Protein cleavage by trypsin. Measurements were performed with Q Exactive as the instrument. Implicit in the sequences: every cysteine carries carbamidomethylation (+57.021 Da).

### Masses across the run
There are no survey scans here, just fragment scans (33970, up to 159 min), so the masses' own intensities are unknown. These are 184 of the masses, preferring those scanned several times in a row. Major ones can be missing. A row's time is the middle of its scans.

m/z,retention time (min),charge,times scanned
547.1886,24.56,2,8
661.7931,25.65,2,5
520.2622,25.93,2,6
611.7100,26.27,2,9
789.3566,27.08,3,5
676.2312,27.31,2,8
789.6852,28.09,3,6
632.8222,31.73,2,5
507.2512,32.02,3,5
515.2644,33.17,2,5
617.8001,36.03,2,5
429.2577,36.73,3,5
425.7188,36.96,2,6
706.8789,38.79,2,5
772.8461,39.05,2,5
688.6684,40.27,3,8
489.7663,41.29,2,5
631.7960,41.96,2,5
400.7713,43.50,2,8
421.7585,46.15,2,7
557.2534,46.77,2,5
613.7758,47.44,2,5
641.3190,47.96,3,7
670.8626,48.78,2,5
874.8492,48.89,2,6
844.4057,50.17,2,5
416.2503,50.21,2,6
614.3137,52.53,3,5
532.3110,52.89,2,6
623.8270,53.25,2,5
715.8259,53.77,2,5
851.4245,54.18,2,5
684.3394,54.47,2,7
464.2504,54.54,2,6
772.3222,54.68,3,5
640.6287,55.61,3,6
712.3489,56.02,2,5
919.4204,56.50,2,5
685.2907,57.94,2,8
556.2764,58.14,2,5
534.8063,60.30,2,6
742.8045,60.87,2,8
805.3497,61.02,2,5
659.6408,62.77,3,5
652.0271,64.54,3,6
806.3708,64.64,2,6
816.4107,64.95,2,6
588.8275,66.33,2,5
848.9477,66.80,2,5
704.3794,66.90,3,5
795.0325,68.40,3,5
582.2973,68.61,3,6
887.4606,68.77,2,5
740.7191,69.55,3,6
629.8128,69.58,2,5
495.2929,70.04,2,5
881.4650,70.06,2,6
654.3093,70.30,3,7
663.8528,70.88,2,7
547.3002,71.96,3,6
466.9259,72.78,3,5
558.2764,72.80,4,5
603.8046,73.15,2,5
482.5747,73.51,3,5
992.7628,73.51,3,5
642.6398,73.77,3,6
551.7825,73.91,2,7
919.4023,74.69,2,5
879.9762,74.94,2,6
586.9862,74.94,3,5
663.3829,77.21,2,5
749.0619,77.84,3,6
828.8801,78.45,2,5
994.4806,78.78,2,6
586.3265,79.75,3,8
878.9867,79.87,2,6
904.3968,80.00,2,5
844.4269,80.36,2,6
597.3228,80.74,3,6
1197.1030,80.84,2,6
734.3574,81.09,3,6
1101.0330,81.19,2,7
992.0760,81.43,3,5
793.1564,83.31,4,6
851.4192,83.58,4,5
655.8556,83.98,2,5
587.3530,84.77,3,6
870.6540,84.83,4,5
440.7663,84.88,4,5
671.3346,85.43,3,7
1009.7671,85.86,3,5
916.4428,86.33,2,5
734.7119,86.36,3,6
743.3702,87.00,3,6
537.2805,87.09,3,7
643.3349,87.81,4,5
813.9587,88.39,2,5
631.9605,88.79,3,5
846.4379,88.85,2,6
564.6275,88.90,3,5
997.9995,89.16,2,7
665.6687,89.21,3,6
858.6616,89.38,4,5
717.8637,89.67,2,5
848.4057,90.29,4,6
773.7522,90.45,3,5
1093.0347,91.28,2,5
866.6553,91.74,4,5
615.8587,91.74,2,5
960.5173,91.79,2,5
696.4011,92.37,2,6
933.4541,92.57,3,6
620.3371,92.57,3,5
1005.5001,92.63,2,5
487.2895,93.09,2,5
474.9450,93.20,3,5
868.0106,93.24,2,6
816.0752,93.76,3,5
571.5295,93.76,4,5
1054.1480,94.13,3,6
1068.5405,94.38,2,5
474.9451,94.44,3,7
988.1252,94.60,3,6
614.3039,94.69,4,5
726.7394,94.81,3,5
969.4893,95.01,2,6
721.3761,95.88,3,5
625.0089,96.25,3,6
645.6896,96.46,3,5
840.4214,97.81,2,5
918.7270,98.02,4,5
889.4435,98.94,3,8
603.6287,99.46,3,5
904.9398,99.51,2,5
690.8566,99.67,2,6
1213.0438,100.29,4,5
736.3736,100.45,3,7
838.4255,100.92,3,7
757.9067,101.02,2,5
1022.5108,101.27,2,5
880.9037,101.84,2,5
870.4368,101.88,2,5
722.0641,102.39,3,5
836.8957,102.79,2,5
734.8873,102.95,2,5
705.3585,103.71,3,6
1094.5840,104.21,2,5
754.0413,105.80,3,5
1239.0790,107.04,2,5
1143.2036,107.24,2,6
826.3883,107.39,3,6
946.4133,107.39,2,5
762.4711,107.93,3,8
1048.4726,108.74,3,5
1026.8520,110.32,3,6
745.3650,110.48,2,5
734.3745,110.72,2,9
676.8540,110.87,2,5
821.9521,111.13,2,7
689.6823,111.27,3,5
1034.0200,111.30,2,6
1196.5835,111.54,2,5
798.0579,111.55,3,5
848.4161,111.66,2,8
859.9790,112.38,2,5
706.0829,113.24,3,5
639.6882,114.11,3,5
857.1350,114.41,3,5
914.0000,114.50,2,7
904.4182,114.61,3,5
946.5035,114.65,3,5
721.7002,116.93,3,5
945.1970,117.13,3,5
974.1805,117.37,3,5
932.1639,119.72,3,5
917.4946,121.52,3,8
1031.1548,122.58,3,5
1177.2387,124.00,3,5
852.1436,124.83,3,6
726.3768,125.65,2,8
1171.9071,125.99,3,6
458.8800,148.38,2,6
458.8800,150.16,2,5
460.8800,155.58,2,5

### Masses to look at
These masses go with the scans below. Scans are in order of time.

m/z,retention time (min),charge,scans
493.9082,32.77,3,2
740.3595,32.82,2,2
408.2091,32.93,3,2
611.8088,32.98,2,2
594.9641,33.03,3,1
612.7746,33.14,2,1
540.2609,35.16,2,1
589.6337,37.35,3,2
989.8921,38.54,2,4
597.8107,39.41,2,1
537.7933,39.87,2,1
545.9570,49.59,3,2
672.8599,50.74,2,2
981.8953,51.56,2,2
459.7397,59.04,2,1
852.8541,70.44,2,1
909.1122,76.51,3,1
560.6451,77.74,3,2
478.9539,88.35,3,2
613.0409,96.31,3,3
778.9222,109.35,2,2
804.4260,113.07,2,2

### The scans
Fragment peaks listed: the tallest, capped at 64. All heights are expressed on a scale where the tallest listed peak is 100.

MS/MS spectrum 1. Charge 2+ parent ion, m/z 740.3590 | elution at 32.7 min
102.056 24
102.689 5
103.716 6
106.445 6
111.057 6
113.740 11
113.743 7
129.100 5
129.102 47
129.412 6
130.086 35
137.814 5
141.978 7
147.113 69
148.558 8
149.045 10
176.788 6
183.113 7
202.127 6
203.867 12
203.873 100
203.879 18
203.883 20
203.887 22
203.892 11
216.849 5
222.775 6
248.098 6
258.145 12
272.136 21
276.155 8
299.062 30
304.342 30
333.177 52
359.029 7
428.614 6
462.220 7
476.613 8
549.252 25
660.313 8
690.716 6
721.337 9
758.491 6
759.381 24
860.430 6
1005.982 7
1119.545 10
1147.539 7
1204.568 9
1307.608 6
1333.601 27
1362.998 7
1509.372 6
Ranked matches:
1. RDGTMVVTASEGEK (confidence 99%)
Marked peaks:
mz,ion
147.113,y1
333.177,y3
129.102,y1-H2O
130.086,y1-NH3
1333.601,b13
549.252,y5
102.056,E immonium
759.381,b7
272.136,b2
258.145,y2-H2O
1119.545,a11
721.337,y7
1204.568,b12
276.155,y2
660.313,b6
462.220,y4
1147.539,b11
860.430,b8

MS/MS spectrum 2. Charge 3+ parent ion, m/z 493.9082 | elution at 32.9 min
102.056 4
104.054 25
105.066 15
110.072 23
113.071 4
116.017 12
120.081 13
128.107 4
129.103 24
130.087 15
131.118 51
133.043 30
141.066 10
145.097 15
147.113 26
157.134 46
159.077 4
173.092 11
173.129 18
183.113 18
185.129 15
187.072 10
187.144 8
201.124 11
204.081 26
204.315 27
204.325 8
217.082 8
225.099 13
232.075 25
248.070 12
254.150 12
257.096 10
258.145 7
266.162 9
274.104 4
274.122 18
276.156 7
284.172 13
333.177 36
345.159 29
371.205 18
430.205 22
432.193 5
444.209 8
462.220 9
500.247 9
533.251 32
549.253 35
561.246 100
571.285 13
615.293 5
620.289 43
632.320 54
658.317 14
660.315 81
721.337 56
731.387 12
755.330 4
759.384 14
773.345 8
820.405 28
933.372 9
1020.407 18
The same neutral mass as scan 1, at another charge and at about the same time. The peaks in common include scan 1's b6, b7, y1, y2, y3, y4, y5 and y7.
Ranked matches:
1. RDGTMVVTASEGEK (confidence 99%)
Marked peaks:
mz,ion
561.246,b5
660.315,b6
721.337,y7
632.320,a6
620.289,y6
333.177,y3
549.253,y5
533.251,a5
820.405,y8
147.113,y1
104.054,M immonium
129.103,y1-H2O
430.205,b4
173.129,int(VT-CO)
183.113,int(VT-H2O)
130.087,y1-NH3
145.097,int(TA-CO)
759.384,b7
731.387,a7
201.124,int(VT)
173.092,int(TA)
187.072,int(EG)
141.066,int(GT-H2O)
462.220,y4
444.209,y4-H2O
217.082,int(SE)
276.156,y2
258.145,y2-H2O
159.077,int(GT)
274.104,int(DGT)
102.056,E immonium
Probable second peptide in the scan: LCALSCDSAESHK, charge 3, m/z 493.22; its peaks: b2 274.122, y2 284.172, b3 345.159, y3 371.205, y4 500.247, y5 571.285, y6 658.317, y7 773.345, y8 933.372, y9 1020.407

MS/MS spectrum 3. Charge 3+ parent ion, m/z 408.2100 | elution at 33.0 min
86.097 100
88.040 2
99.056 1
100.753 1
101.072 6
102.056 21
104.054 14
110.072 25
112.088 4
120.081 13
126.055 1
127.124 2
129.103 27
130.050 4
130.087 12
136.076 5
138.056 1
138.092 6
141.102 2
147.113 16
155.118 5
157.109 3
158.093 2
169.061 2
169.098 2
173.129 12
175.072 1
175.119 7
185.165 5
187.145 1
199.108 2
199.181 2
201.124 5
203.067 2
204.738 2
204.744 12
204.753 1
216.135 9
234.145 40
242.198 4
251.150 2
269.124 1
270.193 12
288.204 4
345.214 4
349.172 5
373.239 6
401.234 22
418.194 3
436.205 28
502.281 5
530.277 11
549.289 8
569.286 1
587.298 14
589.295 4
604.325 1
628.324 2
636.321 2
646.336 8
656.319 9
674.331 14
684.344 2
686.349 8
Ranked matches:
1. RLMEGSISN(deam)SK (confidence 99%)
Marked peaks:
mz,ion
86.097,L/I immonium
234.145,y2
436.205,y4
129.103,y1-H2O
401.234,b3
102.056,E immonium
147.113,y1
674.331,b6
104.054,M immonium
587.298,b5
270.193,b2
173.129,int(SI-CO)
130.087,y1-NH3
530.277,b4
216.135,y2-H2O
656.319,b6-H2O
646.336,a6
549.289,y5
373.239,a3
502.281,a4
349.172,y3
201.124,int(SI)
242.198,a2
112.088,R-NH3 immonium
418.194,y4-H2O
636.321,y6
203.067,int(SN(deam))
569.286,b5-H2O
175.072,int(SN(deam)-CO)

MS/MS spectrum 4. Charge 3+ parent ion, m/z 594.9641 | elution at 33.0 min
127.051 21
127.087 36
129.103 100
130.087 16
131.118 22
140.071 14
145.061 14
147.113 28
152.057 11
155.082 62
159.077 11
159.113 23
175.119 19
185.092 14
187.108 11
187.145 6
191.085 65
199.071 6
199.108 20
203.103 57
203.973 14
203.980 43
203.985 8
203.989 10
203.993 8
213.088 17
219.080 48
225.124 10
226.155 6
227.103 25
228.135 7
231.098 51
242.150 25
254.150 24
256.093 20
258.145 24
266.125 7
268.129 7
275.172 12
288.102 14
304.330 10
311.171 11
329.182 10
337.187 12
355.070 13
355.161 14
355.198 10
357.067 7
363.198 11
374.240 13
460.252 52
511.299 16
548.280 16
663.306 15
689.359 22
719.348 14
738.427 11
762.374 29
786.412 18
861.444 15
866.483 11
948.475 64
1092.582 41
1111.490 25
Ranked matches:
1. M(ox)ASVQGTPEQVQHVQK (confidence 99%)
Marked peaks:
mz,ion
129.103,y1-H2O
191.085,a2
155.082,b2-CH4SO
219.080,b2
1092.582,y9
147.113,y1
258.145,y2-NH3
511.299,y4
130.087,y1-NH3
719.348,int(PEQVQH)
288.102,b3-H2O
355.161,int(PEQ)
374.240,y3
275.172,y2
866.483,y7
738.427,y6

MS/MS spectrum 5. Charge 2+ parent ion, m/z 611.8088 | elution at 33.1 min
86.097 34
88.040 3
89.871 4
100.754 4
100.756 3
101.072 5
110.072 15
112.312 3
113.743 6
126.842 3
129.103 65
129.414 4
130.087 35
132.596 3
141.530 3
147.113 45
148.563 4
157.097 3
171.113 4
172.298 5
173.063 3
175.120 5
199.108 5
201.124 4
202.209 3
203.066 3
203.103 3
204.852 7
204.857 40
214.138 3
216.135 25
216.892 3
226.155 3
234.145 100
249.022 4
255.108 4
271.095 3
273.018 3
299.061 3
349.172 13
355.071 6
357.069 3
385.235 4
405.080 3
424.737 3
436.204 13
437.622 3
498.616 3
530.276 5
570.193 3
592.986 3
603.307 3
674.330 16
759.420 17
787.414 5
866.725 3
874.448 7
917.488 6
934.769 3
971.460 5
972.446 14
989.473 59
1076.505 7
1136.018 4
Same neutral mass as scan 3, in a different charge state and at about the same time. The peaks in common include scan 3's b4, b6, y1, y2, y3 and y4.
Ranked matches:
1. RLMEGSISN(deam)SK (confidence 99%)
Marked peaks:
mz,ion
234.145,y2
129.103,y1-H2O
989.473,b9
147.113,y1
130.087,y1-NH3
86.097,L/I immonium
216.135,y2-H2O
759.420,a7
674.330,b6
972.446,b9-NH3
436.204,y4
349.172,y3
1076.505,b10
874.448,b8
787.414,b7
530.276,b4
971.460,b9-H2O
201.124,int(SI)
203.066,int(SN(deam))

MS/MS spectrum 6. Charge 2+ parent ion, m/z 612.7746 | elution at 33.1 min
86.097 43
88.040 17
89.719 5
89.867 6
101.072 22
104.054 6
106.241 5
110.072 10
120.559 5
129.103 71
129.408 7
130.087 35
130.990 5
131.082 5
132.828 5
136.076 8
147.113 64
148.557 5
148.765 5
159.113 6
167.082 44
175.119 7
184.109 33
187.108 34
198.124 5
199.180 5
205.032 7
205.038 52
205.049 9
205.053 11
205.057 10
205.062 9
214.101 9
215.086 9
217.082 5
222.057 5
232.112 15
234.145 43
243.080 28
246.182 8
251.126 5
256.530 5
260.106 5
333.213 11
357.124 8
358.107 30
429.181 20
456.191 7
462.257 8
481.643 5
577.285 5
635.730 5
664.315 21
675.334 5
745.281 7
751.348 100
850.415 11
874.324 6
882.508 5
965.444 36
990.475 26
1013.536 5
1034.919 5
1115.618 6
Ranked matches:
1. QMDVSSDESVK (confidence 99%)
Marked peaks:
mz,ion
751.348,y7
129.103,y1-H2O
147.113,y1
965.444,y9
130.087,y1-NH3
187.108,int(VS)
358.107,b3-NH3
243.080,b2-NH3
101.072,a1
664.315,y6
88.040,D immonium
232.112,a2
850.415,y8
333.213,y3
246.182,y2
357.124,b3-H2O
462.257,y4
745.281,b7-H2O
456.191,b4-H2O
874.324,b8-H2O
104.054,M immonium
159.113,int(VS-CO)
577.285,y5
260.106,b2
217.082,int(ES)

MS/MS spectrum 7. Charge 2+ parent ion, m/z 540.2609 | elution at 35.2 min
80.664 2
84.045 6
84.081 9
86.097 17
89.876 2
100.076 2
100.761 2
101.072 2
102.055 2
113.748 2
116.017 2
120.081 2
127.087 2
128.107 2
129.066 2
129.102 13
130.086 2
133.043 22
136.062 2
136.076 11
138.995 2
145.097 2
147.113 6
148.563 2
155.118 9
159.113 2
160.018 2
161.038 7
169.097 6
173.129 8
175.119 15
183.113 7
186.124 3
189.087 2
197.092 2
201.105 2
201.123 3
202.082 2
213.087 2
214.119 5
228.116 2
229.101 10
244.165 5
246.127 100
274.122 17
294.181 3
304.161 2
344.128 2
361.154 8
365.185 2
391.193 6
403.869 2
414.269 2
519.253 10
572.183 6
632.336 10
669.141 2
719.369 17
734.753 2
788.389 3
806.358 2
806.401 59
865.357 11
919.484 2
Ranked matches:
1. CLSSLQSER (confidence 99%)
Marked peaks:
mz,ion
246.127,a2
806.401,y7
133.043,a1
719.369,y6
86.097,L/I immonium
274.122,b2
175.119,y1
632.336,y5
519.253,y4
173.129,int(LS-CO)
361.154,b3
183.113,int(LS-H2O)
391.193,y3
84.045,E-H2O immonium
788.389,y7-H2O
201.123,int(LS)
304.161,y2
102.055,E immonium
919.484,y8
101.072,Q immonium

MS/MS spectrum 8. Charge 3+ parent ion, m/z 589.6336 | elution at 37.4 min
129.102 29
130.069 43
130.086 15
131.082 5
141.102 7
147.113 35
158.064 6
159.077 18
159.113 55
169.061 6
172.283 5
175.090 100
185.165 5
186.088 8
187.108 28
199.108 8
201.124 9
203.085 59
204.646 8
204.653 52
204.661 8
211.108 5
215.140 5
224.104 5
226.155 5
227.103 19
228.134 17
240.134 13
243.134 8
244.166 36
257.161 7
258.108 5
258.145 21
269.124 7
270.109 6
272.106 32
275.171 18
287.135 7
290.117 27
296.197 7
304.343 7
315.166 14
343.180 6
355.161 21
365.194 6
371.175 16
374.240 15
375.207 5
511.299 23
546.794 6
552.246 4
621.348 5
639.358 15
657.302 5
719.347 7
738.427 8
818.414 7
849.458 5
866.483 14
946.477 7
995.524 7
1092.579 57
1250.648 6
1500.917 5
Relative to scan 4, this peptide measures about 15.99 Da lighter. The peaks in common include that scan's y1, y2, y3, y4, y6, y7 and y9. Moved by the same mass: scan 4's b2 to 203.085.
Ranked matches:
1. MASVQGTPEQVQHVQK (confidence 99%)
Marked peaks:
mz,ion
175.090,a2
203.085,b2
1092.579,y9
159.113,int(SV-CO)
147.113,y1
272.106,b3-H2O
129.102,y1-H2O
187.108,int(SV)
290.117,b3
511.299,y4
355.161,int(PEQ)
258.145,y2-NH3
227.103,int(PE)
275.171,y2
159.077,int(AS)
228.134,int(VQ)
371.175,b4-H2O
130.086,y1-NH3
374.240,y3
639.358,y5
315.166,int(SVQ)
866.483,y7
738.427,y6
186.088,int(QG)
199.108,int(TP)
287.135,int(QGT)
719.347,int(PEQVQH)
257.161,y2-H2O
995.524,y8
269.124,int(QGT-H2O)
1250.648,y11
365.194,int(VQH)
546.794,y9^2
849.458,y7-NH3
131.082,int(AS-CO)
657.302,b7-H2O
258.108,int(EQ)

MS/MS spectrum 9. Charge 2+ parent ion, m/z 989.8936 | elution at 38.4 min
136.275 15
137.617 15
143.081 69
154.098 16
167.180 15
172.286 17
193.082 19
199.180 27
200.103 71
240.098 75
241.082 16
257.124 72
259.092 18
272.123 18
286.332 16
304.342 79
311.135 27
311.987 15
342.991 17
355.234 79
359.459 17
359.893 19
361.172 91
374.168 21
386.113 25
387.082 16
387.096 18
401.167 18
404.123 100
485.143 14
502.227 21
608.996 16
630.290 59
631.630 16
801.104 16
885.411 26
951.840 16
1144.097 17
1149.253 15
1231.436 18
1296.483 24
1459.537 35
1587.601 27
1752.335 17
Ranked matches:
1. AAEEMM(ox)NDAHDEVQQASS (confidence 65%)
2. AAEEM(ox)MNDAHDEVQQASS (confidence 25%)
Localization is not certain.
Marked peaks (best match):
mz,ion
143.081,b2
1459.537,b13
1587.601,b14
1296.483,b12-CH4SO
502.227,y5-H2O
374.168,y4-H2O
193.082,y2
272.123,b3
1231.436,b11
401.167,b4

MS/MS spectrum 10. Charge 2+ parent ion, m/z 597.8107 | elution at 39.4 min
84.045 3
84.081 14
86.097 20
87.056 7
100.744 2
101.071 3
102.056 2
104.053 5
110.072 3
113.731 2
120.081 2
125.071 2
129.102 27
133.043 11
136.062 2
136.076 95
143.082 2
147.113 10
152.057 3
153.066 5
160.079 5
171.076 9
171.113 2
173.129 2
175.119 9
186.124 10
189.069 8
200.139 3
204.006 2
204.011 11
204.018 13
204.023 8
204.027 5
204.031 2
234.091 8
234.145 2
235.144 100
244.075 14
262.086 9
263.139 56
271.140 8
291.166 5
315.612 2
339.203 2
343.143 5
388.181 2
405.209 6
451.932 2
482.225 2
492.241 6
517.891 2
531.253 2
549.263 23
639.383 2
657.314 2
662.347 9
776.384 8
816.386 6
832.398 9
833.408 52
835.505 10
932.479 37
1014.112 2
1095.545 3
Ranked matches:
1. VYVGNLGSNGSK (confidence 99%)
Marked peaks:
mz,ion
235.144,a2
136.076,Y immonium
263.139,b2
833.408,y9
932.479,y10
129.102,y1-H2O
549.263,y6
86.097,L/I immonium
84.081,K-NH3 immonium
147.113,y1
662.347,y7
271.140,int(VGN)
776.384,y8
87.056,N immonium
816.386,y9-NH3
405.209,y4
492.241,y5
291.166,y3
1095.545,y11
171.113,int(LG)
531.253,y6-H2O
234.145,y2
388.181,y4-NH3

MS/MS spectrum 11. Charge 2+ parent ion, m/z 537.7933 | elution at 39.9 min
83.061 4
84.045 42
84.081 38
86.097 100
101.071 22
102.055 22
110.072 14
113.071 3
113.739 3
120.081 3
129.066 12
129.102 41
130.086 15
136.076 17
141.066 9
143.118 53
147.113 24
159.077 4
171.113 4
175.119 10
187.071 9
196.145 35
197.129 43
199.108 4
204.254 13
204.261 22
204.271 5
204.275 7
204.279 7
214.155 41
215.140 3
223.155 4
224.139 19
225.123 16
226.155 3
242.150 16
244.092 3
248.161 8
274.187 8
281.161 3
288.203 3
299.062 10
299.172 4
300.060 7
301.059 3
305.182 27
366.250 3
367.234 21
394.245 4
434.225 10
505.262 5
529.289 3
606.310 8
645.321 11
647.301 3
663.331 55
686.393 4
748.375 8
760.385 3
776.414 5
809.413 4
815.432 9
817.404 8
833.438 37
Ranked matches:
1. QLGIGTAEGTK (confidence 99%)
Marked peaks:
mz,ion
86.097,L/I immonium
663.331,y7
143.118,int(LG-CO)
84.045,E-H2O immonium
214.155,a2
129.102,y1-H2O
84.081,K-NH3 immonium
833.438,y9
305.182,y3
147.113,y1
102.055,E immonium
101.071,a1
224.139,b2-H2O
242.150,b2
225.123,b2-NH3
130.086,y1-NH3
645.321,y7-H2O
434.225,y4
141.066,int(GT-H2O)
815.432,y9-H2O
187.071,int(EG)
606.310,y6
248.161,y2
776.414,y8
505.262,y5
394.245,b4-H2O
299.172,b3
159.077,int(GT)
171.113,int(LG)
809.413,b9-H2O
281.161,b3-H2O

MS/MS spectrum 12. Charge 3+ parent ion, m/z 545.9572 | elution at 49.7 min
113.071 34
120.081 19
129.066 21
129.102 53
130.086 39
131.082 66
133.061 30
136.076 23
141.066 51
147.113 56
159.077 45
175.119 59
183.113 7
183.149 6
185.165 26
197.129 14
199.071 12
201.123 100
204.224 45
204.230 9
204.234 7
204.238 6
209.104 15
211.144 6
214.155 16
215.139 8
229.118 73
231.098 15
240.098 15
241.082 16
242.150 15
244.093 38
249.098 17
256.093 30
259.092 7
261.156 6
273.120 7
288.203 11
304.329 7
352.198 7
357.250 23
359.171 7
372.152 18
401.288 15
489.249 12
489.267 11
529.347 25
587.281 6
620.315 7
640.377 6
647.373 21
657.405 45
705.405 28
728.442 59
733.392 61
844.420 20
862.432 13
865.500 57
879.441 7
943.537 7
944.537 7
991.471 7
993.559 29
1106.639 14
Ranked matches:
1. GTDQQIQHAQQLIR (confidence 99%)
Marked peaks:
mz,ion
131.082,a2
175.119,y1
728.442,y6
865.500,y7
141.066,b2-H2O
657.405,y5
159.077,b2
256.093,b3-H2O
993.559,y8
529.347,y4
372.152,int(DQQ)
401.288,y3
1106.639,y9
288.203,y2
640.377,y5-NH3

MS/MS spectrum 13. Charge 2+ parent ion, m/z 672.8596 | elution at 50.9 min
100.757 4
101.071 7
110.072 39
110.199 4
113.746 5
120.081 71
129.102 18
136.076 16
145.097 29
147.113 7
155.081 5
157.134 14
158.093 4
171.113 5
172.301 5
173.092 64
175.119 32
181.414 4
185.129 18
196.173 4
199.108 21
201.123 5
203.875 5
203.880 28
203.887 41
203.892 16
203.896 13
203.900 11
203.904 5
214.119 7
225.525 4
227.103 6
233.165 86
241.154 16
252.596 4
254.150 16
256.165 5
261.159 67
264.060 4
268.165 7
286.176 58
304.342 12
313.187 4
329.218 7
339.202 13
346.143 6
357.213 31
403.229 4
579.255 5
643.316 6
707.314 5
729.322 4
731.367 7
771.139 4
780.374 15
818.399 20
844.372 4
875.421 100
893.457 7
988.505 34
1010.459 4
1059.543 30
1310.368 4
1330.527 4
Ranked matches:
1. TALAIGSAQEVQ(deam)R (confidence 95%)
Marked peaks:
mz,ion
875.421,y8
173.092,b2
286.176,b3
988.505,y9
175.119,y1
357.213,b4
1059.543,y10
145.097,a2
818.399,y7
185.129,int(AL)
157.134,int(AL-CO)
339.202,b4-H2O
731.367,y6
268.165,b3-H2O
101.071,Q immonium
329.218,a4
256.165,int(ALA)
155.081,b2-H2O
171.113,int(IG)
403.229,y3
158.093,y1-NH3

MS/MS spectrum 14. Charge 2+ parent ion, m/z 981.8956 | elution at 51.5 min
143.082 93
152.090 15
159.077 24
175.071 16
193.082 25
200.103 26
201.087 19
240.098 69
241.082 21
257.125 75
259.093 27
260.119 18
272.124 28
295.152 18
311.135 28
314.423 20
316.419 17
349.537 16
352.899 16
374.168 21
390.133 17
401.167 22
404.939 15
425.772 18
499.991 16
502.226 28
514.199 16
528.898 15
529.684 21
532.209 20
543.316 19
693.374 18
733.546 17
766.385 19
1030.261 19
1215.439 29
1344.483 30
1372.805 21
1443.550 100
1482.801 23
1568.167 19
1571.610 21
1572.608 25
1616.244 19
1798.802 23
Ranked matches:
1. AAEEMMNDAHDEVQQASS (confidence 99%)
Marked peaks:
mz,ion
1443.550,b13
143.082,b2
1344.483,b12
1215.439,b11
502.226,y5-H2O
272.124,b3
193.082,y2
1572.608,b14 iso1
401.167,b4
374.168,y4-H2O
1571.610,b14
532.209,b5
390.133,int(EEM)
514.199,b5-H2O
175.071,y2-H2O

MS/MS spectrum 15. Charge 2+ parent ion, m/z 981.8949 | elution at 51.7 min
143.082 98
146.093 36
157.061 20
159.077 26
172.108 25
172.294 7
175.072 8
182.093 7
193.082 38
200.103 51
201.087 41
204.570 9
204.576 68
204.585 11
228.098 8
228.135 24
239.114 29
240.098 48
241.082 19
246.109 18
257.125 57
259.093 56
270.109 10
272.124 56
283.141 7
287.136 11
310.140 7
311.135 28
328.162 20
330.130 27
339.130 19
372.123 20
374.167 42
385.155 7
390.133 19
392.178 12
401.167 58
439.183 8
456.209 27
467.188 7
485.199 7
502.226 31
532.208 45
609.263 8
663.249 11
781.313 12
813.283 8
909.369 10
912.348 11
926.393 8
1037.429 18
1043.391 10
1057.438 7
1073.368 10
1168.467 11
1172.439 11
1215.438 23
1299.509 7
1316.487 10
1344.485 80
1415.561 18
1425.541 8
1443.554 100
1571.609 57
The same precursor as scan 14 and at about the same time. The peaks in common include scan 14's b3, b4, b5, b11, b12, b13, b14 and y2.
Ranked matches:
1. AAEEMMNDAHDEVQQASS (confidence 99%)
Marked peaks:
mz,ion
1443.554,b13
143.082,b2
1344.485,b12
401.167,b4
1571.609,b14
257.125,int(QQ)
272.124,b3
259.093,int(EE)
200.103,int(QA)
532.208,b5
374.167,y4-H2O
201.087,int(AE)
193.082,y2
502.226,y5-H2O
330.130,int(AEE)
159.077,int(AS)
172.108,int(QA-CO)
228.135,int(VQ)
1215.438,b11
372.123,int(EEM-H2O)
328.162,int(QQA)
390.133,int(EEM)
241.082,int(EE-H2O)
246.109,y3-H2O
1415.561,a13
392.178,y4
287.136,int(QAS)
663.249,b6
1316.487,a12
175.072,y2-H2O
1425.541,b13-H2O

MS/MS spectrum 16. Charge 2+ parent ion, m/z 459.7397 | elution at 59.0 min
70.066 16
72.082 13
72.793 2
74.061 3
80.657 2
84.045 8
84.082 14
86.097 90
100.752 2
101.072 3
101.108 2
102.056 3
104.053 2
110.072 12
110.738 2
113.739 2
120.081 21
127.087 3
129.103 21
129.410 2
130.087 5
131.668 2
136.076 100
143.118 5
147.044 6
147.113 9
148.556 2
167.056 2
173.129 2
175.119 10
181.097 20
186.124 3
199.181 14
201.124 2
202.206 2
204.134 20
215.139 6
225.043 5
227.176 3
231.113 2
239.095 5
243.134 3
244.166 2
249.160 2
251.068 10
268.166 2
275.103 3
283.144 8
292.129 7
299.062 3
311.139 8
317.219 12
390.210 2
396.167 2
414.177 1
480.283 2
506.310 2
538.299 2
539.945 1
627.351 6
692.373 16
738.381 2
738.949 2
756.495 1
Ranked matches:
1. YQFYIGK (confidence 98%)
Marked peaks:
mz,ion
136.076,Y immonium
86.097,L/I immonium
120.081,F immonium
129.103,y1-H2O
204.134,y2
84.082,K-NH3 immonium
317.219,y3
147.113,y1
84.045,Q-NH3 immonium
311.139,int(FY)
283.144,int(FY-CO)
292.129,b2
627.351,y5
130.087,y1-NH3
186.124,y2-H2O
101.072,Q immonium
275.103,b2-NH3
738.381,y6-NH3
480.283,y4
101.108,K immonium

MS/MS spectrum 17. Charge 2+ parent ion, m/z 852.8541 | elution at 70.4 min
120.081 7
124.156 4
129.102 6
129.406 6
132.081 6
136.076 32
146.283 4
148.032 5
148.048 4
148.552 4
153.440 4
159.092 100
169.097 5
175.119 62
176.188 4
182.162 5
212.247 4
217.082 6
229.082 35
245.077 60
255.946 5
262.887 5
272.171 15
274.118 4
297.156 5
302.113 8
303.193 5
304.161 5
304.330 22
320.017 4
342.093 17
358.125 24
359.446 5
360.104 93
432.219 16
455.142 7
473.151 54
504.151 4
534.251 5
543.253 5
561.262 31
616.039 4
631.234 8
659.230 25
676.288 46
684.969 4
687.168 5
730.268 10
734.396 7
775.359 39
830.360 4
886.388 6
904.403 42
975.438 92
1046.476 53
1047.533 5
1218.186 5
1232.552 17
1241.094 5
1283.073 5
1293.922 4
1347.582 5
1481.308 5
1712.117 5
Ranked matches:
1. (ac)-ADEDWAAEVDEQER (confidence 99%)
Marked peaks:
mz,ion
159.092,W immonium
360.104,int(DED)
975.438,y8
175.119,y1
245.077,int(DE)
473.151,b4
1046.476,y9
676.288,y5
904.403,y7
775.359,y6
229.082,b2
561.262,y4
659.230,b5
358.125,b3
1232.552,y10
342.093,int(DED-H2O)
432.219,y3
730.268,b6
631.234,a5
302.113,int(DW)
455.142,b4-H2O
886.388,y7-H2O
217.082,int(DE-CO)
543.253,y4-H2O
1347.582,y11
304.161,y2
274.118,int(DW-CO)

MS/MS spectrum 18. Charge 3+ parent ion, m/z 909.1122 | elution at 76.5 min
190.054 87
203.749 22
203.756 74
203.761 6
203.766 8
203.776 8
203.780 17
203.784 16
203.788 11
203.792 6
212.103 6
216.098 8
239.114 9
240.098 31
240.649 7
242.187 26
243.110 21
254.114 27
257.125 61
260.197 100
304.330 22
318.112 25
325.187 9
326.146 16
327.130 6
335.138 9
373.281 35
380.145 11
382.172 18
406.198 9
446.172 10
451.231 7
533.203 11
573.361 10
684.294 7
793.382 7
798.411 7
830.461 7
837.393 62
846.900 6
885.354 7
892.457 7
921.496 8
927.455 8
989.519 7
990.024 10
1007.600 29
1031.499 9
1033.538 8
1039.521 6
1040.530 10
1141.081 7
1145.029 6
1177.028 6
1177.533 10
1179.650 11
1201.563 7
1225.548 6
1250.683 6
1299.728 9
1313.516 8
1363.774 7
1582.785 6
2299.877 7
Ranked matches:
1. (ac)-M(ox)QQSQSHGQNEIEALRQEAEILK (confidence 99%)
Marked peaks:
mz,ion
260.197,y2
190.054,b1
373.281,y3
254.114,b2-CH4SO
242.187,y2-H2O
318.112,b2
382.172,b3-CH4SO
533.203,b4
1177.533,b20^2 iso1
573.361,y5
990.024,y17^2 iso1
446.172,b3
1299.728,y11
1313.516,b11
684.294,b6-CH4SO
885.354,b7
830.461,y7
989.519,y17^2
1177.028,b20^2

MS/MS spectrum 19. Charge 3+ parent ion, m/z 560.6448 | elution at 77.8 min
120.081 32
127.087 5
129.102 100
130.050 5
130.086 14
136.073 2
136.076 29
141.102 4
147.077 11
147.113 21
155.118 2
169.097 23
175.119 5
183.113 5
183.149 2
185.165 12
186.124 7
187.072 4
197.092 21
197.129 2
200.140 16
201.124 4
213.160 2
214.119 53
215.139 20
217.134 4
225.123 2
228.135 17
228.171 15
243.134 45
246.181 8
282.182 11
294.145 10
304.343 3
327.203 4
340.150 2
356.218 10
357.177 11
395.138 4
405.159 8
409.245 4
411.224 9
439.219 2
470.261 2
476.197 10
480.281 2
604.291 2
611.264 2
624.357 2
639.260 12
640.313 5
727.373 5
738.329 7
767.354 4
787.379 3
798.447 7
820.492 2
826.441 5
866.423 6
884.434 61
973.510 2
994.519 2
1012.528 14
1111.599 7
Ranked matches:
1. VNLEIVKPFCAYVK (confidence 99%)
Marked peaks:
mz,ion
129.102,y1-H2O
884.434,y7
214.119,b2
120.081,F immonium
136.076,Y immonium
197.092,b2-NH3
147.113,y1
228.171,y2-H2O
1012.528,y8
130.086,y1-NH3
639.260,int(PFCAY)
357.177,int(NLE)
356.218,int(LEI)
476.197,int(PFCA)
246.181,y2
405.159,int(PFC)
1111.599,y9
738.329,int(PFCAYV)
186.124,a2
640.313,y5
327.203,b3
395.138,int(CAY)
409.245,y3
787.379,y6
439.219,b4-NH3
470.261,int(NLEI)
480.281,y4

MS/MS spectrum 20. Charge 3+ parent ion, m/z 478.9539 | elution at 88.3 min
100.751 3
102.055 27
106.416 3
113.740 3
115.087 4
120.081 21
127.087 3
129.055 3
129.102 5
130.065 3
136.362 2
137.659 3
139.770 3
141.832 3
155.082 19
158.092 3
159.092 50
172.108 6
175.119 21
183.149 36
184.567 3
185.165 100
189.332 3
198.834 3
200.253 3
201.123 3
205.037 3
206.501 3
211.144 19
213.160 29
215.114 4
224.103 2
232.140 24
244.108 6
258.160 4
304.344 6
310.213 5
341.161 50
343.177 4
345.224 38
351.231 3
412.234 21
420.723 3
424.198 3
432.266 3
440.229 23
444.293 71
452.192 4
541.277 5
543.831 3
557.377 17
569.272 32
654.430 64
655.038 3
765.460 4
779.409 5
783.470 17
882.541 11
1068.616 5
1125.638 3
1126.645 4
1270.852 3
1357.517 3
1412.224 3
Ranked matches:
1. LVPGWVEPIVIGR (confidence 99%)
Marked peaks:
mz,ion
185.165,a2
444.293,y4
654.430,y6
159.092,W immonium
341.161,int(PGW)
345.224,y3
183.149,int(PI-CO)
569.272,int(PGWVE)
213.160,b2
102.055,E immonium
232.140,y2
440.229,int(VPGW)
175.119,y1
211.144,int(PI)
155.082,int(PG)
557.377,y5
783.470,y7
882.541,y8
244.108,int(GW)
310.213,b3
1068.616,y9
765.460,y7-H2O
215.114,y2-NH3
343.177,int(GWV)
158.092,y1-NH3
127.087,int(PG-CO)
1125.638,y10

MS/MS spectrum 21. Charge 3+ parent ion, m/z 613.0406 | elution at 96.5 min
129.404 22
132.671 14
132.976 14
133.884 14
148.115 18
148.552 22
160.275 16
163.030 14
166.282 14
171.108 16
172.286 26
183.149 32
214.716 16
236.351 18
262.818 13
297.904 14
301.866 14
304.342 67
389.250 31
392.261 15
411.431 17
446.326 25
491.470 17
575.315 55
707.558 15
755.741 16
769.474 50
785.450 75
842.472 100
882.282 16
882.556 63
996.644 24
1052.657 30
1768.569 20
Ranked matches: unassigned

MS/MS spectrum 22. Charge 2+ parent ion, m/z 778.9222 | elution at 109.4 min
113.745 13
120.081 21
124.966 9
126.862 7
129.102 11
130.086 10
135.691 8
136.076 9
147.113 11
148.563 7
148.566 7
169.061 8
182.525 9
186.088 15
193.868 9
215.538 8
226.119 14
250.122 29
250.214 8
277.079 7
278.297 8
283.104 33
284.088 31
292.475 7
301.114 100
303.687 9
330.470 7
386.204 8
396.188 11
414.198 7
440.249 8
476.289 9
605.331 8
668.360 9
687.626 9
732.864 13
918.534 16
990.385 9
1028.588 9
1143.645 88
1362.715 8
Ranked matches: no peptide assigned

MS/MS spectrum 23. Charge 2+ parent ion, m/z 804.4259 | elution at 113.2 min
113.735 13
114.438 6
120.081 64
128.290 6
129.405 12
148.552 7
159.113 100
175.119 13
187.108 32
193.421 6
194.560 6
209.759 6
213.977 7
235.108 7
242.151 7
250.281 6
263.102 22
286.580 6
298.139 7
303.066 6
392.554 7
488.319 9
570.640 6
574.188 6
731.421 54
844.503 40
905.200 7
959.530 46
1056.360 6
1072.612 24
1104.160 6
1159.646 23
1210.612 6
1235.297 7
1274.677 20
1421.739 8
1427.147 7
Ranked matches:
1. SVFDSLDLGWSLLR (confidence 99%)
Marked peaks:
mz,ion
159.113,a2
120.081,F immonium
731.421,y6
959.530,y8
844.503,y7
187.108,b2
1072.612,y9
1159.646,y10
263.102,int(FD)
1274.677,y11
175.119,y1
488.319,y4
1421.739,y12
235.108,int(FD-CO)

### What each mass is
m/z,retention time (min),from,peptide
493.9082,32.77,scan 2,RDGTMVVTASEGEK
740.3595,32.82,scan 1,RDGTMVVTASEGEK
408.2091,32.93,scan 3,RLMEGSISN(deam)SK
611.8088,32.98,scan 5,RLMEGSISN(deam)SK
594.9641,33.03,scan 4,M(ox)ASVQGTPEQVQHVQK
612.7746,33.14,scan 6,QMDVSSDESVK
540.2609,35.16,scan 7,CLSSLQSER
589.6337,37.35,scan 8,MASVQGTPEQVQHVQK
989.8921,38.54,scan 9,AAEEMM(ox)NDAHDEVQQASS (site uncertain)
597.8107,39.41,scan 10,VYVGNLGSNGSK
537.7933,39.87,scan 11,QLGIGTAEGTK
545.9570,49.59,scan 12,GTDQQIQHAQQLIR
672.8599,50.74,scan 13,TALAIGSAQEVQ(deam)R
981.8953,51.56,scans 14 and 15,AAEEMMNDAHDEVQQASS
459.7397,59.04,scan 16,YQFYIGK
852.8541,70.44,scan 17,(ac)-ADEDWAAEVDEQER
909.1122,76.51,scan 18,(ac)-M(ox)QQSQSHGQNEIEALRQEAEILK
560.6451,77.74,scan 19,VNLEIVKPFCAYVK
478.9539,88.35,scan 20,LVPGWVEPIVIGR
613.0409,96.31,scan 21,no label
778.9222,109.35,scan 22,no label
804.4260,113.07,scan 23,SVFDSLDLGWSLLR